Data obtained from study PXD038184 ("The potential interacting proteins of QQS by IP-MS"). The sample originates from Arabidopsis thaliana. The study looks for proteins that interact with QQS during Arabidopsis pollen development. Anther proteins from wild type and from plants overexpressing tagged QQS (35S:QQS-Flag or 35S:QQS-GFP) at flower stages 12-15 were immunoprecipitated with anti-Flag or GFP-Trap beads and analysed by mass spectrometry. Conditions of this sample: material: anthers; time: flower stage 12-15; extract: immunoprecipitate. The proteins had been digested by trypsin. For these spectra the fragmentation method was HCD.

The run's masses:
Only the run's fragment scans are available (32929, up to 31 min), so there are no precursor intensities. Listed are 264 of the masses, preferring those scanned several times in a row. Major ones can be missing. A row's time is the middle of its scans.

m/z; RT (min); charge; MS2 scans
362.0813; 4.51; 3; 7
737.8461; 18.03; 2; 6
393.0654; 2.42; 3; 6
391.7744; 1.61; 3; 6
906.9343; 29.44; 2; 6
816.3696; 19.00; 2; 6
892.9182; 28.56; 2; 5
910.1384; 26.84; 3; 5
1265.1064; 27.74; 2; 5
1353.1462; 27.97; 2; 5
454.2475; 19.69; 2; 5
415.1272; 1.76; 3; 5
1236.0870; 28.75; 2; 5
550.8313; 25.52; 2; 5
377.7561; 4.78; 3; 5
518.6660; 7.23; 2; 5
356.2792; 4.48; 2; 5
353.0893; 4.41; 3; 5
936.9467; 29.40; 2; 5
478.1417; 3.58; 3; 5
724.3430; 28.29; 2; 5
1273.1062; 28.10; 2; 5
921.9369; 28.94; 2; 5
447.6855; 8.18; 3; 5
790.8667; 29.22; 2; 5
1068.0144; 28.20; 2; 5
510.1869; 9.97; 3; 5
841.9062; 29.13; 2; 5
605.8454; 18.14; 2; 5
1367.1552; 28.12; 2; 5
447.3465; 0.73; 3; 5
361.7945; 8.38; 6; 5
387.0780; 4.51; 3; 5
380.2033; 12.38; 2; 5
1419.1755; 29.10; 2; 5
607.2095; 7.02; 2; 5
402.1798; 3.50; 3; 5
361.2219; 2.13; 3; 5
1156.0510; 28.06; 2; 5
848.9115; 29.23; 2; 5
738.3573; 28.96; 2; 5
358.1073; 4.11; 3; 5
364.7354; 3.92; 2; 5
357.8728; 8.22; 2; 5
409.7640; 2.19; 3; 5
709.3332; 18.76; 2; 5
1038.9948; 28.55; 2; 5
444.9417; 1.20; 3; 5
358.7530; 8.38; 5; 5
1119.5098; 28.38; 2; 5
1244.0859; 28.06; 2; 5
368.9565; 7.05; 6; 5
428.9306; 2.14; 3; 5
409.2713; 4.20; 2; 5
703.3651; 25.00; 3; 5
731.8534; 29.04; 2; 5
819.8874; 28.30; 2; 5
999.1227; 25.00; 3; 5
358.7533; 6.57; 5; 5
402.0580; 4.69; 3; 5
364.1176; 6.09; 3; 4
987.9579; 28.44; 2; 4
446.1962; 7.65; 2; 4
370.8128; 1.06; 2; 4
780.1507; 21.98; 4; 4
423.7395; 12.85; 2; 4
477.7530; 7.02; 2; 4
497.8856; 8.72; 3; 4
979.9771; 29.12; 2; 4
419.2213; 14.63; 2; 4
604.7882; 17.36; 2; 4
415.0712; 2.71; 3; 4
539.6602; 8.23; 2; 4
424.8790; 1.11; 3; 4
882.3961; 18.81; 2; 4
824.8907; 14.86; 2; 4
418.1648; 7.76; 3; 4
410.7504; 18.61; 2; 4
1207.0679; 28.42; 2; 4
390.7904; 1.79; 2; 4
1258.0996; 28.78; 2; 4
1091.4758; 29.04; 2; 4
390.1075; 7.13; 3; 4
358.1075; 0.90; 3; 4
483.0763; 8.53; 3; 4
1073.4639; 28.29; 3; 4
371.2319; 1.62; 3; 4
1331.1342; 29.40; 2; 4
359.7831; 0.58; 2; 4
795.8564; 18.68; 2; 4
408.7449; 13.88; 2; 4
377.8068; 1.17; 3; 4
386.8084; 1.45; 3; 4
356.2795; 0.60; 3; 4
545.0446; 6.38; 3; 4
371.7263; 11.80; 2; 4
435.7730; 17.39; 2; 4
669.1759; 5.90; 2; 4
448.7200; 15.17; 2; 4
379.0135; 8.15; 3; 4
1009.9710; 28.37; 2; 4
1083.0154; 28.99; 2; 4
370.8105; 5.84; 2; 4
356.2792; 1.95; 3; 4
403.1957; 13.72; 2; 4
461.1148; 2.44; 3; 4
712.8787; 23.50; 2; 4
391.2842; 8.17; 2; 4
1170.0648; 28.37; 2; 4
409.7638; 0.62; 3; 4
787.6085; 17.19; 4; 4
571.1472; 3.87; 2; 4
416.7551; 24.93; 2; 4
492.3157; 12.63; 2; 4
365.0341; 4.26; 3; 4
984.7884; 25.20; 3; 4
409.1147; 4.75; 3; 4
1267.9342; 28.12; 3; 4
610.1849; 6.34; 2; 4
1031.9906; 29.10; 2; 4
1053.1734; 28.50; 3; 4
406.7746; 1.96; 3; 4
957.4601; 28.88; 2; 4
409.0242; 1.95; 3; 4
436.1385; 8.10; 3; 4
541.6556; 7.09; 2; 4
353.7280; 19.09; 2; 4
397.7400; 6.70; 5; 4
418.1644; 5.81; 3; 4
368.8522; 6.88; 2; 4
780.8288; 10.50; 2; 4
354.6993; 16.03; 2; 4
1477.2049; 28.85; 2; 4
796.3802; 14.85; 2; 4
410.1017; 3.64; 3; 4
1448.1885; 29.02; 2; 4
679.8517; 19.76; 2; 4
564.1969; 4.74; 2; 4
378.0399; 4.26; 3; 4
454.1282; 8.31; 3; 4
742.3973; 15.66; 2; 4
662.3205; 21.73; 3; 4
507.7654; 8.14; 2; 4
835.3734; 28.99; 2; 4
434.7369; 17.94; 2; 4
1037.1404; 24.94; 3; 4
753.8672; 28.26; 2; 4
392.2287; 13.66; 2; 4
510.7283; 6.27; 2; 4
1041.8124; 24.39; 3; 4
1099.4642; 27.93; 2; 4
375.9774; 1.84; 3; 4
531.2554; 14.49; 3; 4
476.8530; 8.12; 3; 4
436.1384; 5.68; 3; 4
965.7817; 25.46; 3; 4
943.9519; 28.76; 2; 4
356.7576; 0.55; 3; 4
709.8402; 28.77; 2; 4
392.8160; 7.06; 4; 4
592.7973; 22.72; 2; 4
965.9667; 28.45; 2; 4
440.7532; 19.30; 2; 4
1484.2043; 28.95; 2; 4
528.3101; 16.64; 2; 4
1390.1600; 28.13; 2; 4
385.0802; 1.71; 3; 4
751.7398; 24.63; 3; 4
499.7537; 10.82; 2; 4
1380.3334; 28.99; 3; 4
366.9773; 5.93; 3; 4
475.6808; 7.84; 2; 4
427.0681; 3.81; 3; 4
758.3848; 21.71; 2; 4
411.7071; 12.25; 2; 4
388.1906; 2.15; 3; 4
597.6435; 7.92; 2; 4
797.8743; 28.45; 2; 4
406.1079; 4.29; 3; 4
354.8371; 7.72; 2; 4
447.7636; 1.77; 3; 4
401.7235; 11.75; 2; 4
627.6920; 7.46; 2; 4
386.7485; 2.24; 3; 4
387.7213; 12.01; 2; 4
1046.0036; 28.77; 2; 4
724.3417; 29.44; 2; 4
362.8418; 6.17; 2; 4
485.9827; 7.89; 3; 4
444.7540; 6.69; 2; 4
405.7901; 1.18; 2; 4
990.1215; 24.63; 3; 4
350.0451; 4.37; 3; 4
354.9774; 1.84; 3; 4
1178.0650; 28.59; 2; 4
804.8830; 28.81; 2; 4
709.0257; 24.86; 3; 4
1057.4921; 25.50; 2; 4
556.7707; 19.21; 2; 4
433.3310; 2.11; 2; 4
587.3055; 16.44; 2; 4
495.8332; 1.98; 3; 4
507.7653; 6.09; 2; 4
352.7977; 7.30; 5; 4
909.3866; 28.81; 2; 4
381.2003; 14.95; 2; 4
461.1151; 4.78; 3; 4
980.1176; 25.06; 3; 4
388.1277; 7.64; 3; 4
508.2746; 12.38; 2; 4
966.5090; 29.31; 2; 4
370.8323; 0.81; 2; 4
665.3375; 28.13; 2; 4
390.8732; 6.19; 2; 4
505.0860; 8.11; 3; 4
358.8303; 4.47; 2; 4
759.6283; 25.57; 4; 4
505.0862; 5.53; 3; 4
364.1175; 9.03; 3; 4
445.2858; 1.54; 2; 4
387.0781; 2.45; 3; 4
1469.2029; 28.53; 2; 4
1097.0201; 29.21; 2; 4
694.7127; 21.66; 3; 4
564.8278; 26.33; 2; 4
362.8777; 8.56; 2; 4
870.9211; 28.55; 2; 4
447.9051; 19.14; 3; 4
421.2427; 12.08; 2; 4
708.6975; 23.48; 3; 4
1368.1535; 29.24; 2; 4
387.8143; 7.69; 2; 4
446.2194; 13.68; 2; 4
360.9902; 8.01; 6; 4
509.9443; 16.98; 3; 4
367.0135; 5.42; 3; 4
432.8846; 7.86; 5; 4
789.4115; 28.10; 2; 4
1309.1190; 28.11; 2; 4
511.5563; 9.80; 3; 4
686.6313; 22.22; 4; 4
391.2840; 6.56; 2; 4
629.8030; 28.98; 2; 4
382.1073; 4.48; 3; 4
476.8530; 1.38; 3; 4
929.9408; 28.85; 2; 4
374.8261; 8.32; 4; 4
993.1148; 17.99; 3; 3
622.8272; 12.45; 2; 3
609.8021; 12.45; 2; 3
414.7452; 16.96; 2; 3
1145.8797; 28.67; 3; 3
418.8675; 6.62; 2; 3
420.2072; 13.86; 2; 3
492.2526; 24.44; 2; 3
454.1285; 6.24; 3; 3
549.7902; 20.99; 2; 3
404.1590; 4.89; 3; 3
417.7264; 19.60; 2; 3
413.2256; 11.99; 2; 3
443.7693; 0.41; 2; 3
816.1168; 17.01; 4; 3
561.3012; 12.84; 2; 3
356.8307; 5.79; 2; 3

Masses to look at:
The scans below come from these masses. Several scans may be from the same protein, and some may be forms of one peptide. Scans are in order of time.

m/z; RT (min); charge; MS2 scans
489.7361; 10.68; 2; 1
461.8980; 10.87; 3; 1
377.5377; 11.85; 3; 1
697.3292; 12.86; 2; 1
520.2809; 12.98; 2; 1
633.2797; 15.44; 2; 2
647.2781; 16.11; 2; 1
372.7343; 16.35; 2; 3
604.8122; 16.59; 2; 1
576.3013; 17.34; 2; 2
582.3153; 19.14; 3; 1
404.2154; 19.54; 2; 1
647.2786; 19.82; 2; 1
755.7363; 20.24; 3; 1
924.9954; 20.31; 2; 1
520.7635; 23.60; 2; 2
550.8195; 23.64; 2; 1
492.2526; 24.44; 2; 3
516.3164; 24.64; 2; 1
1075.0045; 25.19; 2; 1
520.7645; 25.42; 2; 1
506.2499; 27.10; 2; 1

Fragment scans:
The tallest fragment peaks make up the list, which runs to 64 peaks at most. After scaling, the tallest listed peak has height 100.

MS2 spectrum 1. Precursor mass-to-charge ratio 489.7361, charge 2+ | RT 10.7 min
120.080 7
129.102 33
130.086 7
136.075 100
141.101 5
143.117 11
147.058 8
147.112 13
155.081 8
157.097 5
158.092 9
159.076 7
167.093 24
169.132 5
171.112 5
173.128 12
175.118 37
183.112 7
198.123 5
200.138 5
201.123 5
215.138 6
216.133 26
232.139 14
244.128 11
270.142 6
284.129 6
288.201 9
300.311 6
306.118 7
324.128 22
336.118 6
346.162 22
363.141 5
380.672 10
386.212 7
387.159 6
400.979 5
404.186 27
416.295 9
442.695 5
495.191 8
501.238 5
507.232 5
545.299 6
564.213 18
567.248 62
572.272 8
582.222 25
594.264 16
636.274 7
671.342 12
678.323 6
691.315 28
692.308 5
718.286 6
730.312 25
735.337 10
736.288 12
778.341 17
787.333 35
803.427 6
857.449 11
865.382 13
Leading candidate: LSSPSC(+71.04)TGR
ID confidence: fair, 70%
Close rivals: none found
Peak labels:
175.118,y1
691.315,y6
346.162,y6^2
778.341,y7
594.264,y5
232.139,y2
865.382,y8
173.128,a2
380.672,y7-18^2
158.092,y1-17
183.112,b2-18
270.142,b3-18
201.123,b2
507.232,y4

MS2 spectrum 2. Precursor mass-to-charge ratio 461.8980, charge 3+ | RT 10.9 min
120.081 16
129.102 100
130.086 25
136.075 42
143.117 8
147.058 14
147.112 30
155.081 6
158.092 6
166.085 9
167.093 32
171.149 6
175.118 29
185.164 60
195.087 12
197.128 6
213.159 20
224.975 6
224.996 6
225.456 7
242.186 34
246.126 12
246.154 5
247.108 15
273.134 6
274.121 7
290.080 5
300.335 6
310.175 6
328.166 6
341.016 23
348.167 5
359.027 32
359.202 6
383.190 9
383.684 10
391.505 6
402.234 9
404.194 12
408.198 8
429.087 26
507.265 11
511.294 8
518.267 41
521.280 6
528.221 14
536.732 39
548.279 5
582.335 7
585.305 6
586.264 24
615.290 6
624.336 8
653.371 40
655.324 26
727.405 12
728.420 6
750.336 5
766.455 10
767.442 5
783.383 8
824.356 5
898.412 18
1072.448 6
Leading candidate: LVVC(+71.04)DQHGSQAR
ID confidence: good, 90%
Close rivals: none found
Peak labels:
185.164,a2
518.267,y5
536.732,y9^2
175.118,y1
655.324,y6
586.264,y10^2
213.159,b2
898.412,y8
528.221,y9-17^2
383.684,y7-17^2
383.190,y7-18^2
783.383,y7
328.166,y6^2
1072.448,y9
158.092,y1-17
246.154,y2

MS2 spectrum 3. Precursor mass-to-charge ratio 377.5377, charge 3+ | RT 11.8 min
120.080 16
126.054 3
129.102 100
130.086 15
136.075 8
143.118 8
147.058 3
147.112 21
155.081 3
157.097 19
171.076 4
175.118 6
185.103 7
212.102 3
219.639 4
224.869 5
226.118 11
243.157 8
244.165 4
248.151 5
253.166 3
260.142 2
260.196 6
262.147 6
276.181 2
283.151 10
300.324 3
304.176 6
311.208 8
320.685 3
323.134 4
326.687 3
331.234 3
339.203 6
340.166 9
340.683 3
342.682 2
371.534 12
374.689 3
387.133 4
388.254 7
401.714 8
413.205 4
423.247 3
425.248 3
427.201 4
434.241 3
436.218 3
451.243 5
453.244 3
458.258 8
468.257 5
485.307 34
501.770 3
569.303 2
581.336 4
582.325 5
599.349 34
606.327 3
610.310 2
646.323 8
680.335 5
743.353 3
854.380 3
Leading candidate: QSLRPDC(+71.04)IK
ID confidence: fair, 75%
Close rivals: none found
Peak labels:
129.102,y1-18
147.112,y1
130.086,y1-17
371.534,precursor-18^3
458.258,y7^2
401.714,y6^2
646.323,y5
260.196,y2
680.335,b6-17
468.257,b4-17
582.325,b5
387.133,int PDC(+71.04)
427.201,b7-18^2
501.770,y8^2
434.241,y3
854.380,b7-17

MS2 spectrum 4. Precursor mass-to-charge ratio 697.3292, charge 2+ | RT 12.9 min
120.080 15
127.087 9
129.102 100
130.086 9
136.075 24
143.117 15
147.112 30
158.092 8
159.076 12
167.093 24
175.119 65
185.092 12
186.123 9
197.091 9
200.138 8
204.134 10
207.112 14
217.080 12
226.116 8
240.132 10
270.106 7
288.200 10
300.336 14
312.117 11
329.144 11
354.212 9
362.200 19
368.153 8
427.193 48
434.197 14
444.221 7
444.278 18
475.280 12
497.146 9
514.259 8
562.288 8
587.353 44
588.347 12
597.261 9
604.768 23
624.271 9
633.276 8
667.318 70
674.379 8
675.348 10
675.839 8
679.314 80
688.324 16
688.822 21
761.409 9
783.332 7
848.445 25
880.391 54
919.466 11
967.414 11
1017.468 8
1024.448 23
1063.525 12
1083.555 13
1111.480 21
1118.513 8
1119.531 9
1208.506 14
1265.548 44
Leading candidate: KGPSGSPWYGSDR
ID confidence: firm, 99%
Close rivals: none found
Peak labels:
175.119,y1
880.391,y7
1265.548,y12
136.075,immonium Y
1024.448,y9
604.768,y11^2
1111.480,y10
688.822,precursor-18^2 M+1
688.324,precursor-18^2
434.197,y4
967.414,y8
329.144,int PSGS
624.271,y12-18^2
597.261,y5
186.123,b2
158.092,y1-17
514.259,b6
633.276,y12^2
1017.468,b10
783.332,y6

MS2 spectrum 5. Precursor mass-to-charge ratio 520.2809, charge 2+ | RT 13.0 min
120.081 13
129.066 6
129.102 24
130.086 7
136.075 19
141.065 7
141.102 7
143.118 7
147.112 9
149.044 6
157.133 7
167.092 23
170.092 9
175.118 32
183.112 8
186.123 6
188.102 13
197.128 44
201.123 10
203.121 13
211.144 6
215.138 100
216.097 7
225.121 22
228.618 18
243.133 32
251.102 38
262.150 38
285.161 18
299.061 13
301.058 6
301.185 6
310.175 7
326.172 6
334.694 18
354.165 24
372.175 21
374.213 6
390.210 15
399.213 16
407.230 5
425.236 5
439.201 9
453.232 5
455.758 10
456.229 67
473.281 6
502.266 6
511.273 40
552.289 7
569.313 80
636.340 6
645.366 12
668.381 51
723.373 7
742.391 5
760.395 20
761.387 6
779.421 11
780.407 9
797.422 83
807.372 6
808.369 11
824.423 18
Leading candidate: ELEVIH(+57.02)SR
ID confidence: good, 90%
Close rivals: none found
Peak labels:
215.138,a2
797.422,y6
569.313,y4
456.229,y3
668.381,y5
511.273,precursor-18^2
262.150,y2
175.118,y1
243.133,b2
354.165,b3-18
225.121,b2-18
372.175,b3
760.395,b6-18
334.694,y5^2
285.161,y4^2
399.213,y6^2
390.210,y6-18^2
455.758,y7^2
439.201,y3-17
552.289,y4-17
453.232,b4-18

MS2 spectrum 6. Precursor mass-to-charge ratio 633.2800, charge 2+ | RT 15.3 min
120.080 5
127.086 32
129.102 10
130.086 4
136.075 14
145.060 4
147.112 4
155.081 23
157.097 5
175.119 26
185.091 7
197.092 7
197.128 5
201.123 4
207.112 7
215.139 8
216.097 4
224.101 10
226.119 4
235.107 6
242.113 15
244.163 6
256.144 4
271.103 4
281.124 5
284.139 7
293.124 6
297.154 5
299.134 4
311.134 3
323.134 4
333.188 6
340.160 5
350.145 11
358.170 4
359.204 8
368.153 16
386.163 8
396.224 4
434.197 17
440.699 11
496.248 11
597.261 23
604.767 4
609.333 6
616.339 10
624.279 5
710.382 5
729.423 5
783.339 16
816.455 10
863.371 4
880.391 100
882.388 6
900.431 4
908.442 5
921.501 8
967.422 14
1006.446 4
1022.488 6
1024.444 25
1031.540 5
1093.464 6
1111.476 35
Against scan 4, the neutral mass is about 128.10 Da lighter. Shared peaks include scan 4's y4, y5, y6, y7, y8, y9, y10 and y11^2. Shifted by that mass: scan 4's b6 to 386.163 (b5 here).
Leading candidate: GPSGSPWYGSDR
ID confidence: firm, 99%
Close rivals: none found
Peak labels:
880.391,y7
1111.476,y10
127.086,a2
175.119,y1
1024.444,y9
597.261,y5
155.081,b2
434.197,y4
783.339,y6
368.153,b5-18
242.113,b3
136.075,immonium Y
967.422,y8
440.699,y7^2
224.101,b3-18
386.163,b5
185.091,int PS
284.139,int PW
1093.464,y10-18
281.124,b4-18
157.097,int PS-28
624.279,precursor-18^2
299.134,b4
358.170,a5
145.060,int SG
863.371,y7-17
256.144,int PW-28
604.767,y11^2

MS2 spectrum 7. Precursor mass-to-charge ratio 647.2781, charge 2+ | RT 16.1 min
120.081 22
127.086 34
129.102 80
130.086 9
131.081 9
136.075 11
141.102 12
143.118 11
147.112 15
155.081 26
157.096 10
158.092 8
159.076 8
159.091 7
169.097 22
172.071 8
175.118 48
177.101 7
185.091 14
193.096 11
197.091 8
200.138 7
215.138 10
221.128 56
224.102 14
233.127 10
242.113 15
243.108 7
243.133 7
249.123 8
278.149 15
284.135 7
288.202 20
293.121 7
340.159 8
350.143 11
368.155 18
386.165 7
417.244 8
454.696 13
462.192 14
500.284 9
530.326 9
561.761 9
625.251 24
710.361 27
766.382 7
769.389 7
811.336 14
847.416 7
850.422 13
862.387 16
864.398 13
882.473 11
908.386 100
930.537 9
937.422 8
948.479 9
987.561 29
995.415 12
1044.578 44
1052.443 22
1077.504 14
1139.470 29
Against scan 6, this peptide measures about 28.00 Da heavier. Recurring here: scan 6's b2, b3, b5 and y1. Shifted by that mass, divided by the ion's charge: scan 6's y4 to 462.192, y5 to 625.251, y6 to 811.336, y7 to 908.386, y7^2 to 454.696.
Leading candidate: GPSGSPWYGS(+27.99)DR
ID confidence: good, 85%
Close rivals: none found
Peak labels:
908.386,y7
175.118,y1
127.086,a2
1139.470,y10
155.081,b2
625.251,y5
1052.443,y9
368.155,b5-18
242.113,b3
462.192,y4
811.336,y6
224.102,b3-18
454.696,y7^2
995.415,y8
136.075,immonium Y
158.092,y1-17
386.165,b5
159.091,immonium W

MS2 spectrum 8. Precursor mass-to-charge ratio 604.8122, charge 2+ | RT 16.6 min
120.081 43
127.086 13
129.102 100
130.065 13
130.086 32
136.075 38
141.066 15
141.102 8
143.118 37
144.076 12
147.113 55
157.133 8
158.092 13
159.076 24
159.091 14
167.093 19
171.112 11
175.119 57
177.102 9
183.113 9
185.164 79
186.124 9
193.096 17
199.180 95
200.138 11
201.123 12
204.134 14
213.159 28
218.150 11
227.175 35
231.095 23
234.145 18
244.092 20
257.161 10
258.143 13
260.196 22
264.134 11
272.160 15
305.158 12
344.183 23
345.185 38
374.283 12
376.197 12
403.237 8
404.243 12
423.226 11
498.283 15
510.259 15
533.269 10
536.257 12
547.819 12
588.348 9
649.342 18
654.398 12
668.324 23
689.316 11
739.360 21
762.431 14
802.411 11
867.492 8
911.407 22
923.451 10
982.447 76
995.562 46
Leading candidate: LIAD(+57.02)ASASFEK
ID confidence: good, 90%
Close rivals: none found
Peak labels:
129.102,y1-18
199.180,a2
982.447,y9
147.113,y1
120.081,immonium F
227.175,b2
130.086,y1-17
668.324,y6
911.407,y8
739.360,y7
510.259,y4
258.143,y2-18
423.226,y3

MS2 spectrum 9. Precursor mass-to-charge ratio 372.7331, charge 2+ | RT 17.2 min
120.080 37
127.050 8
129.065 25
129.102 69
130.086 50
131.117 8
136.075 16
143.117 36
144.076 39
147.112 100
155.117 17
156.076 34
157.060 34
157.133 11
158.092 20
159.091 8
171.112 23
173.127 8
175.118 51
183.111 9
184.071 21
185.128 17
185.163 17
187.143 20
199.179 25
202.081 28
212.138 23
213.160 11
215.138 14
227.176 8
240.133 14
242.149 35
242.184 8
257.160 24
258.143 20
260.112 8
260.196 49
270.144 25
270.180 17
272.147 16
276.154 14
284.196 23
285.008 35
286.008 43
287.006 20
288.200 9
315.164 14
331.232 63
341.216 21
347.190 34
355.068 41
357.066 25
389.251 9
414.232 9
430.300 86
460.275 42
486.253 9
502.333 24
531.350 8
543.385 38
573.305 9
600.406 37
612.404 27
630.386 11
Leading candidate: (+57.02)-SGLVALK
ID confidence: good, 90%
Close rivals: none found
Peak labels:
147.112,y1
430.300,y4
129.102,y1-18
331.232,y3
130.086,y1-17
260.196,y2
543.385,y5
600.406,y6
202.081,b2
284.196,int LVA
184.071,b2-18
341.216,int GLVA
270.180,int GLV
315.164,b3
414.232,b4
242.184,y2-18

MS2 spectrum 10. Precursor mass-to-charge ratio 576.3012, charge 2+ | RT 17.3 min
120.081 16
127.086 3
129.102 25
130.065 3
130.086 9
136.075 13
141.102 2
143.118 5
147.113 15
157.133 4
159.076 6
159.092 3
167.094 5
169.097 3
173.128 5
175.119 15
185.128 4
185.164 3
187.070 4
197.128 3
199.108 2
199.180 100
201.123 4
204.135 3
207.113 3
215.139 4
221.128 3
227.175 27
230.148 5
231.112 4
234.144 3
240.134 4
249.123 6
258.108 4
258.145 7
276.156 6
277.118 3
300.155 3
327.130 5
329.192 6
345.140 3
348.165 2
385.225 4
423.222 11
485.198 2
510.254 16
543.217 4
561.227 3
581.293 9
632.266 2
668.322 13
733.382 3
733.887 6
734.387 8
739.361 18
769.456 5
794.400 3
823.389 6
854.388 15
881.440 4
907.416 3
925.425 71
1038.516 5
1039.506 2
Compared with scan 8, the neutral mass is about 57.02 Da lighter. Recurring here: scan 8's b2, y1, y3, y4, y6 and y7. Shifted by that mass: scan 8's y8 to 854.388, y9 to 925.425.
Leading candidate: LIADASASFEK
ID confidence: firm, 99%
Close rivals: none found
Peak labels:
199.180,a2
925.425,y9
227.175,b2
129.102,y1-18
739.361,y7
510.254,y4
120.081,immonium F
147.113,y1
854.388,y8
668.322,y6
423.222,y3
581.293,y5
130.086,y1-17
258.145,y2-18
249.123,int FE-28
276.156,y2
159.076,int AS
1038.516,y10
258.108,int ADA
185.128,int IA
157.133,int IA-28
187.070,int AD
907.416,y9-18
300.155,int IAD
345.140,int ADAS
277.118,int FE

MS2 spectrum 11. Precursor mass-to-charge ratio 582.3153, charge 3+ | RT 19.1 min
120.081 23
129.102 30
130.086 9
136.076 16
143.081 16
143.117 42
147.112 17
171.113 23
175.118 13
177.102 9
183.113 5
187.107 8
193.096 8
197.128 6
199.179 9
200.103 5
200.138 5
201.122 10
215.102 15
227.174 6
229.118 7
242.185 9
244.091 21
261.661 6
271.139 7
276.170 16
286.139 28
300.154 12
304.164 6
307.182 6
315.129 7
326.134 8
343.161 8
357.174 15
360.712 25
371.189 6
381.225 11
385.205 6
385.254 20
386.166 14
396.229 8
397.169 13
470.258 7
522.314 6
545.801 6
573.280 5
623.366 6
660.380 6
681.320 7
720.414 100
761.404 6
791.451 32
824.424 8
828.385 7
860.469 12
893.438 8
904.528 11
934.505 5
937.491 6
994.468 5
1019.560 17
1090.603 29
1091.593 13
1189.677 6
Leading candidate: AAQDVAVADLAPTHPIR
ID confidence: firm, 99%
Close rivals: none found
Peak labels:
720.414,y6
791.451,y7
1090.603,y10
286.139,int DVA
360.712,y6^2
385.254,y3
1019.560,y9
143.081,b2
357.174,int AVAD
386.166,b4
175.118,y1
300.154,int ADL
904.528,y8
396.229,y7^2
343.161,int QDV
271.139,b3
315.129,int AQD
1189.677,y11
385.205,int DVAV
522.314,y4
545.801,y10^2
371.189,int ADLA
261.661,y4^2
623.366,y5

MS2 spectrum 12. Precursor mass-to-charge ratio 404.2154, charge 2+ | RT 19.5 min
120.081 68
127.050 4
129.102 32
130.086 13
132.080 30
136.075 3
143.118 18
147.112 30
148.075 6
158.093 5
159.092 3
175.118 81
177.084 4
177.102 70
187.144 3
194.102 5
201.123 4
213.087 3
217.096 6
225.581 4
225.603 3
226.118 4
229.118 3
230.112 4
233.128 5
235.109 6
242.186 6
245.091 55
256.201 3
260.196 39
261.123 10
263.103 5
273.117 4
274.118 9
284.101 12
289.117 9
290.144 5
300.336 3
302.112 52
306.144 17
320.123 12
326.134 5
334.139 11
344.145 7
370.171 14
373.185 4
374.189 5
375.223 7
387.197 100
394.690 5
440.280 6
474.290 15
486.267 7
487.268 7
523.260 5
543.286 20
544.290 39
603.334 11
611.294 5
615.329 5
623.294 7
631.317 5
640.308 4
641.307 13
Leading candidate: FDAVDLK
ID confidence: good, 95%
Close rivals: none found
Peak labels:
120.081,immonium F
245.091,b2-18
260.196,y2
129.102,y1-18
147.112,y1
306.144,a3
474.290,y4
130.086,y1-17
334.139,b3
375.223,y3
242.186,y2-18
235.109,a2
263.103,b2

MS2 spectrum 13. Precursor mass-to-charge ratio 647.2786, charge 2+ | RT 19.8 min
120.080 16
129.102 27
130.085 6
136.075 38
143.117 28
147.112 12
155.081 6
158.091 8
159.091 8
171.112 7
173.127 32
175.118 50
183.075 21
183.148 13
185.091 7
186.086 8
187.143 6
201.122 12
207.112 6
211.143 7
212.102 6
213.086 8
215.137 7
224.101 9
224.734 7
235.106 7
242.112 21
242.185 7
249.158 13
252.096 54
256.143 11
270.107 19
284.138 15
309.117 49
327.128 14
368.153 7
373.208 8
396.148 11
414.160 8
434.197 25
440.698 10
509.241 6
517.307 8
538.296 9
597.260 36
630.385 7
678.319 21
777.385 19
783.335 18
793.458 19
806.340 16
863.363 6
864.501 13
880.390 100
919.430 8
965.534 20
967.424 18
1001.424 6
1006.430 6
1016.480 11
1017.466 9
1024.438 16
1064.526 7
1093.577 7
Compared with scan 6, this peptide measures about 28.00 Da heavier. The peaks in common include scan 6's y1, y4, y5, y6, y7, y7^2, y8 and y9. Shifted by that mass: scan 6's b2 to 183.075, b3 to 270.107, b4 to 327.128, b5 to 414.160.
Leading candidate: (+27.99)-GPSGSPWYGSDR
ID confidence: good, 90%
Close rivals: none found
Peak labels:
880.390,y7
252.096,b3-18
175.118,y1
309.117,b4-18
136.075,immonium Y
597.260,y5
434.197,y4
242.112,a3
183.075,b2
270.107,b3
783.335,y6
967.424,y8
1024.438,y9
284.138,int PW
327.128,b4
256.143,int PW-28
396.148,b5-18
440.698,y7^2
414.160,b5
159.091,immonium W
158.091,y1-17
185.091,int PS
155.081,a2
863.363,y7-17
1006.430,y9-18

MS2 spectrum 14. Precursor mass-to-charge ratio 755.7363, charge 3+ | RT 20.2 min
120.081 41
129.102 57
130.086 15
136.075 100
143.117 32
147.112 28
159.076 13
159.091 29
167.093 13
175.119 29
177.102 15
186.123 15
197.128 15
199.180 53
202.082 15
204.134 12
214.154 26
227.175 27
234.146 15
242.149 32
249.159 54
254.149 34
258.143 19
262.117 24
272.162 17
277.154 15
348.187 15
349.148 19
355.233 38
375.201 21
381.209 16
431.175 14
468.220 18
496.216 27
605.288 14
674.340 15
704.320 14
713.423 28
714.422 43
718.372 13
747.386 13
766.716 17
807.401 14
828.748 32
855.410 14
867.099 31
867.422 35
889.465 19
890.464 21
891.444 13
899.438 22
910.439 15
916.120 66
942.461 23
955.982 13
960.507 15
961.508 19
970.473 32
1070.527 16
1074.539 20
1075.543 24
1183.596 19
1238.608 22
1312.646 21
Leading candidate: LLQLANSNVEIQSHLQENSK
ID confidence: firm, 99%
Close rivals: none found
Peak labels:
129.102,y1-18
199.180,a2
355.233,b3
147.112,y1
227.175,b2
942.461,y8
899.438,y16^2
1312.646,y11
1183.596,y10
1070.527,y9
348.187,y3
130.086,y1-17
234.146,y2
855.410,y15-17^2
605.288,y5
718.372,y6
955.982,y17^2

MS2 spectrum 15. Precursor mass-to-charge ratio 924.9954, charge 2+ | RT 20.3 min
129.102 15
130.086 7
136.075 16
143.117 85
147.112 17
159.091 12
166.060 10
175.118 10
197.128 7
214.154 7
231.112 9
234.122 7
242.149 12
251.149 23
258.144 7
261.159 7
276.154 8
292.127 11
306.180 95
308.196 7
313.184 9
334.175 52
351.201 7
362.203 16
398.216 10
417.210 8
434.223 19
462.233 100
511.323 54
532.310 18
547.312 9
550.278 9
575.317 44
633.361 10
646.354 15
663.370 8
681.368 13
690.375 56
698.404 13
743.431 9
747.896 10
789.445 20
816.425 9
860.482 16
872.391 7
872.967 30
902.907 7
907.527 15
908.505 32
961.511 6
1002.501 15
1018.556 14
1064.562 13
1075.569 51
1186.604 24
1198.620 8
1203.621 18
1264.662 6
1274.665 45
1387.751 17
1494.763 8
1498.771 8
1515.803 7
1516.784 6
Leading candidate: (+57.02)-LYQLAQGGTAVGTGLNTK
ID confidence: tentative, 50%
Close rivals: (+57.02)-IYQLAQGGTAVGTGLNTK, speculative, 20%
Peak labels for the leading candidate:
462.233,b3
306.180,a2
143.117,a1
690.375,y7
334.175,b2
1075.569,y12
1274.665,y14
575.317,b4
1186.604,y13-17
789.445,y8
532.310,y5
1203.621,y13
1387.751,y15
147.112,y1
362.203,y3
860.482,y9
136.075,immonium Y
129.102,y1-18
646.354,b5
1018.556,y11
242.149,int QL
292.127,int YQ
313.184,int QLA
1198.620,b12-18
1498.771,y16-17
214.154,int QL-28
258.144,int VGT
1515.803,y16
130.086,y1-17

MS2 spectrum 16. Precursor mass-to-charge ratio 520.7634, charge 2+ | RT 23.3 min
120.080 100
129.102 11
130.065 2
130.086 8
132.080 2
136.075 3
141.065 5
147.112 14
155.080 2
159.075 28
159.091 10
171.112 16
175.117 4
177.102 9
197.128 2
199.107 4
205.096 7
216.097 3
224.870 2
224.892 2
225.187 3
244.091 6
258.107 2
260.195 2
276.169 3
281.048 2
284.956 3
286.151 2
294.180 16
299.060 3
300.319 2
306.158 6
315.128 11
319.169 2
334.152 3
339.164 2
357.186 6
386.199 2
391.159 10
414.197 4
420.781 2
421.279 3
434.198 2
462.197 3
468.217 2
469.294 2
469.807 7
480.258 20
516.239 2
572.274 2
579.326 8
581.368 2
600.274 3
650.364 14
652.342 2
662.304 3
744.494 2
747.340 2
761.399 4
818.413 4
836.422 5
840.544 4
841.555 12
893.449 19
Leading candidate: FGE(+57.02)AVWFK
ID confidence: fair, 80%
Close rivals: (+57.02)-FGEAVWFK, speculative, 5%
Peak labels for the leading candidate:
120.080,immonium F
480.258,y3
893.449,y7
294.180,y2
171.112,int AV
650.364,y5
147.112,y1
129.102,y1-18
315.128,int GE(+57.02)A
159.091,immonium W
391.159,b3
177.102,a2
130.086,y1-17
579.326,y4
205.096,b2
306.158,int WF-28
244.091,int GE(+57.02)
836.422,y6
818.413,y6-18
414.197,int GE(+57.02)AV
334.152,int WF
216.097,int GE(+57.02)-28
462.197,b4
276.169,y2-18
258.107,int E(+57.02)A
286.151,int VW
747.340,b6

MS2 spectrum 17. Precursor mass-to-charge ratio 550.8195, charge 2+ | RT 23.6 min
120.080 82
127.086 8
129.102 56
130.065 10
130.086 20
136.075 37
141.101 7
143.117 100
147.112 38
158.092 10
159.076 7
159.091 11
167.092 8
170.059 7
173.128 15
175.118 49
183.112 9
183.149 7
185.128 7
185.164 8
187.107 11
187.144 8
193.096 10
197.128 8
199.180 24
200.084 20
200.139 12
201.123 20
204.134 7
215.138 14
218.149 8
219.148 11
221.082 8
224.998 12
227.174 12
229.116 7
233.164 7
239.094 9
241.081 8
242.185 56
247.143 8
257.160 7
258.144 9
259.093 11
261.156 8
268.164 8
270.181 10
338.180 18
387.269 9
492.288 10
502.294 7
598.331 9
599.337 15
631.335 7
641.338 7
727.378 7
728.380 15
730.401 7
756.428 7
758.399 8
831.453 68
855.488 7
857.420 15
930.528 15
Leading candidate: (+57.02)-LVTVEDIVR
ID confidence: good, 85%
Close rivals: none found
Peak labels:
143.117,a1
831.453,y7
242.185,a2
175.118,y1
930.528,y8
599.337,b5
158.092,y1-17
270.181,b2
387.269,y3
631.335,y5
502.294,y4
730.401,y6
257.160,y2-17

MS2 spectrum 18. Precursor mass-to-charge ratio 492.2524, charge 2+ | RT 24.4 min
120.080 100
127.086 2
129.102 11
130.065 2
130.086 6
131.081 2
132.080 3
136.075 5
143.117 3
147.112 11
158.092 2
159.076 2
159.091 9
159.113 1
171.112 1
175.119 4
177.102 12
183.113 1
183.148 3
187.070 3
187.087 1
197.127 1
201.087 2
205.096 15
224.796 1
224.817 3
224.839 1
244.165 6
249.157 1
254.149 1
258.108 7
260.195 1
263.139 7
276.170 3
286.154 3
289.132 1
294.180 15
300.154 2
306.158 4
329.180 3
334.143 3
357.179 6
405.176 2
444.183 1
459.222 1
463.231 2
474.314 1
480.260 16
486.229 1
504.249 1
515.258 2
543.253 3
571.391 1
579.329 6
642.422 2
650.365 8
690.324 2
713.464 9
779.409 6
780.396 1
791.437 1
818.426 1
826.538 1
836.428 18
Leading candidate: FGEAVWFK
ID confidence: firm, 99%
Close rivals: none found
Peak labels:
120.080,immonium F
836.428,y7
480.260,y3
294.180,y2
205.096,b2
177.102,a2
129.102,y1-18
147.112,y1
159.091,immonium W
650.365,y5
258.108,int GEA
779.409,y6
130.086,y1-17
579.329,y4
357.179,int GEAV
334.143,b3
187.070,int GE
143.117,int AV-28
276.170,y2-18
286.154,int VW
159.076,int GE-28
201.087,int EA
300.154,int EAV
405.176,b4
690.324,b6
463.231,y3-17
818.426,y7-18
486.229,b5-18
171.112,int AV
504.249,b5
187.087,b2-18

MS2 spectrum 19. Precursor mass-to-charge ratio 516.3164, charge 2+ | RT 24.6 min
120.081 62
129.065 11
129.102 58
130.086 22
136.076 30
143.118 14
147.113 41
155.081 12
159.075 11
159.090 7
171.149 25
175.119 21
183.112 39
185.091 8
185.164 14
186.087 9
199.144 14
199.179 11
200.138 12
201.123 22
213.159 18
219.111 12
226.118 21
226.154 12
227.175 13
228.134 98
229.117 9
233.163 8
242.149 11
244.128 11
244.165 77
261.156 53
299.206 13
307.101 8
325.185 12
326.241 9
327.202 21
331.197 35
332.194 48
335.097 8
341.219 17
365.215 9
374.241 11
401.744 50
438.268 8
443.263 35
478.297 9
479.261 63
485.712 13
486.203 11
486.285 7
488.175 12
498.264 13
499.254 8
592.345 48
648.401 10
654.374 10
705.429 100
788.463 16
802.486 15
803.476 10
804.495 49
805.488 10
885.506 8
Leading candidate: GAVVLIFANK
ID confidence: firm, 99%
Close rivals: none found
Peak labels:
705.429,y6
228.134,b3
479.261,y4
120.081,immonium F
129.102,y1-18
261.156,y2
804.495,y7
592.345,y5
332.194,y3
147.113,y1
171.149,int VV-28
130.086,y1-17
327.202,b4
213.159,int VL
199.144,int VV
185.164,int VL-28
227.175,int LI
299.206,a4
200.138,a3
219.111,int FA
374.241,int LIF
129.065,b2
244.128,y2-17
199.179,int LI-28
186.087,int AN
326.241,int VLI

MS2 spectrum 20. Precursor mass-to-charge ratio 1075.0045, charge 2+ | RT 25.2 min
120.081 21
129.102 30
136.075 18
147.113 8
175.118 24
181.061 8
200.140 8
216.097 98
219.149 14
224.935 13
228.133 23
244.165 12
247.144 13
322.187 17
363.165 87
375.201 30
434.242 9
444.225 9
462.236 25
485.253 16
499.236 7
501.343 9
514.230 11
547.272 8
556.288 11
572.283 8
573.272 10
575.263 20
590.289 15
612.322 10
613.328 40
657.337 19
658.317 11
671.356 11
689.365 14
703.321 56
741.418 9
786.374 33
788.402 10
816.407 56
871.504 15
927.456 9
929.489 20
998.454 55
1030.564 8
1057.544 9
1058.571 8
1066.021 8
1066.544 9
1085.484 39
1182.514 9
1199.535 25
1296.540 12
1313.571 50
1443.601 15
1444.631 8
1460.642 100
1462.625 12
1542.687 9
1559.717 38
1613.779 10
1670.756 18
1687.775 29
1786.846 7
Leading candidate: SQFVQVFNNSPDETAYFR
ID confidence: firm, 99%
Close rivals: none found
Peak labels:
1460.642,y12
216.097,b2
363.165,b3
998.454,y8
1313.571,y11
1085.484,y9
1559.717,y13
786.374,y6
375.201,int QFV
1687.775,y14
1199.535,y10
462.236,b4
175.118,y1
228.133,int VQ
120.081,immonium F
657.337,y5
136.075,immonium Y
1670.756,y14-17
322.187,y2
485.253,y3
590.289,b5
1443.601,y12-17
219.149,int FV-28
689.365,b6
247.144,int FV
1296.540,y11-17
671.356,b6-18
556.288,y4
573.272,b5-17
1542.687,y13-17
444.225,b4-18
434.242,a4
1182.514,y10-17
572.283,b5-18
200.140,int VQ-28
1786.846,y15

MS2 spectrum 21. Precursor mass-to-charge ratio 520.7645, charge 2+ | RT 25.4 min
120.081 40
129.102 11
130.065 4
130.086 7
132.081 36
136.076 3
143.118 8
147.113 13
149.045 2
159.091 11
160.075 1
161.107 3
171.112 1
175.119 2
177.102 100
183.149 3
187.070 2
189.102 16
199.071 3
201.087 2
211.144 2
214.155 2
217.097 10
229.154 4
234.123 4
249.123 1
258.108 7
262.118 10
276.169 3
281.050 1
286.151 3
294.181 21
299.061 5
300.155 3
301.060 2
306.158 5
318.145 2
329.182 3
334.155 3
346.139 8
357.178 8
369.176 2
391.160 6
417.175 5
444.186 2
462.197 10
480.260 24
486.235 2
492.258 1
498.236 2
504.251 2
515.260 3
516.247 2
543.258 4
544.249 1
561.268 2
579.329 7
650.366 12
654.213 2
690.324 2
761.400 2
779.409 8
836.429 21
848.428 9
Relative to scan 18, this peptide measures about 57.02 Da heavier. Shared peaks include scan 18's y1, y2, y3, y4, y5, y6 and y7. Moved by the same mass: that scan's b2 to 262.118, b3 to 391.160, b4 to 462.197, b5 to 561.268.
Leading candidate: (+57.02)-FGEAVWFK
ID confidence: good, 85%
Close rivals: none found
Peak labels:
177.102,a1
120.081,immonium F
480.260,y3
836.429,y7
294.181,y2
147.113,y1
650.366,y5
159.091,immonium W
129.102,y1-18
262.118,b2
462.197,b4
779.409,y6
357.178,int GEAV
143.118,int AV-28
130.086,y1-17
258.108,int GEA
579.329,y4
391.160,b3
306.158,int WF-28
543.258,b5-18
234.123,a2
334.155,int WF
300.155,int EAV
276.169,y2-18
761.400,y6-18
486.235,int EAVW
187.070,int GE
201.087,int EA
561.268,b5
444.186,b4-18
171.112,int AV

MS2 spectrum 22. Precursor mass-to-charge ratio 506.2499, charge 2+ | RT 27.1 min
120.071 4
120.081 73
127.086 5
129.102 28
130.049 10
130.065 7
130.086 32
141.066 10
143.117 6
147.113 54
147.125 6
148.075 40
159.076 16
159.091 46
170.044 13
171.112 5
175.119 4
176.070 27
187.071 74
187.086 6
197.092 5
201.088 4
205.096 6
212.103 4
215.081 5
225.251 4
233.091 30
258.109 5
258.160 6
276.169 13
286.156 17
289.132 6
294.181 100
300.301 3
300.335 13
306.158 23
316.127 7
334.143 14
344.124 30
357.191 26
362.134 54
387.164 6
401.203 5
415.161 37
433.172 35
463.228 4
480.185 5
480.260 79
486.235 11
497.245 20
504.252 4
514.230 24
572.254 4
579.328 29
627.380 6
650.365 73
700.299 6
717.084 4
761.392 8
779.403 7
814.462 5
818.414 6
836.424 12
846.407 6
Compared with scan 18, the neutral mass is about 28.00 Da heavier. The peaks in common include that scan's y1, y2, y3, y4, y5, y6 and y7. Moved by the same mass: that scan's b2 to 233.091, b3 to 362.134, b4 to 433.172.
Leading candidate: (+27.99)-FGEAVWFK
ID confidence: good, 90%
Close rivals: none found
Peak labels:
294.181,y2
480.260,y3
187.071,int GE
650.365,y5
120.081,immonium F
362.134,b3
147.113,y1
159.091,immonium W
148.075,a1
415.161,b4-18
433.172,b4
130.086,y1-17
233.091,b2
344.124,b3-18
579.328,y4
129.102,y1-18
176.070,b1
357.191,int AVW
514.230,b5-18
497.245,precursor-18^2
286.156,int VW
159.076,int GE-28
334.143,a3
276.169,y2-18
836.424,y7
486.235,int EAVW
761.392,y6-18
779.403,y6
205.096,a2
818.414,y7-18
258.160,int VW-28
143.117,int AV-28
258.109,int GEA
215.081,b2-18
171.112,int AV
201.088,int EA
463.228,y3-17

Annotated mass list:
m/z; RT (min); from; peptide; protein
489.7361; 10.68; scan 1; LSSPSC(+71.04)TGR (uncertain); SIT4 phosphatase-associated family protein (F4I6B2), if the peptide is right
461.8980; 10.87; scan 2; LVVC(+71.04)DQHGSQAR; SEC23F (or a close relative)
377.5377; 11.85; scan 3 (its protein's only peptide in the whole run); QSLRPDC(+71.04)IK (uncertain); TIF4A-2, if the peptide is right (rests on one peptide)
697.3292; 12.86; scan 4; KGPSGSPWYGSDR; LHCB1.1 (or a close relative)
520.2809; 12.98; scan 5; ELEVIH(+57.02)SR; LHCB1.1 (or a close relative)
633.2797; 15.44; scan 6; GPSGSPWYGSDR; LHCB1.1 (or a close relative)
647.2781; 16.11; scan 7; GPSGSPWYGS(+27.99)DR; LHCB1.1 (or a close relative)
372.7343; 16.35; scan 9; (+57.02)-SGLVALK; ACLA-1 (or a close relative)
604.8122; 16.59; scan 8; LIAD(+57.02)ASASFEK; FUM1 (or a close relative)
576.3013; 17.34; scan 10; LIADASASFEK; FUM1 (or a close relative)
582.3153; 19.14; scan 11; AAQDVAVADLAPTHPIR; GRF8
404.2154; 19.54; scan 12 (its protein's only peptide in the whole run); FDAVDLK; ABCG32 (rests on one peptide)
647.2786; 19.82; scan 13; (+27.99)-GPSGSPWYGSDR; LHCB1.1 (or a close relative)
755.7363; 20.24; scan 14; LLQLANSNVEIQSHLQENSK; SIT4 phosphatase-associated family protein (F4I6B2)
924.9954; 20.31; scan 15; (+57.02)-LYQLAQGGTAVGTGLNTK (only a guess); FUM1 (or a close relative), if the peptide is right
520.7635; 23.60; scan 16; FGE(+57.02)AVWFK (site uncertain); LHCB1.1 (or a close relative)
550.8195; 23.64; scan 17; (+57.02)-LVTVEDIVR; At1g70730
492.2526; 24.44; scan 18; FGEAVWFK; LHCB1.1 (or a close relative)
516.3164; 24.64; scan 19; GAVVLIFANK; ARF3
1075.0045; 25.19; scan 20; SQFVQVFNNSPDETAYFR; SEC23F (or a close relative)
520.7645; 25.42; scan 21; (+57.02)-FGEAVWFK; LHCB1.1 (or a close relative)
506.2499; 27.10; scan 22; (+27.99)-FGEAVWFK; LHCB1.1 (or a close relative)

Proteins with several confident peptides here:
- Scans 2 and 20: 2 peptides of Protein transport protein SEC23 F (SEC23F, Q8VXX0). These scans cover residues 597-614 and 715-726 of its 772 residues. Each could also come from a close relative.
- Scans 4, 5, 6, 7, 13, 16, 18, 21 and 22: 4 peptides of Chlorophyll a-b binding protein 2, chloroplastic (LHCB1.1, P0CJ48). These scans cover residues 43-55, 97-104 and 126-133 of its 267 residues. Each could also come from a close relative.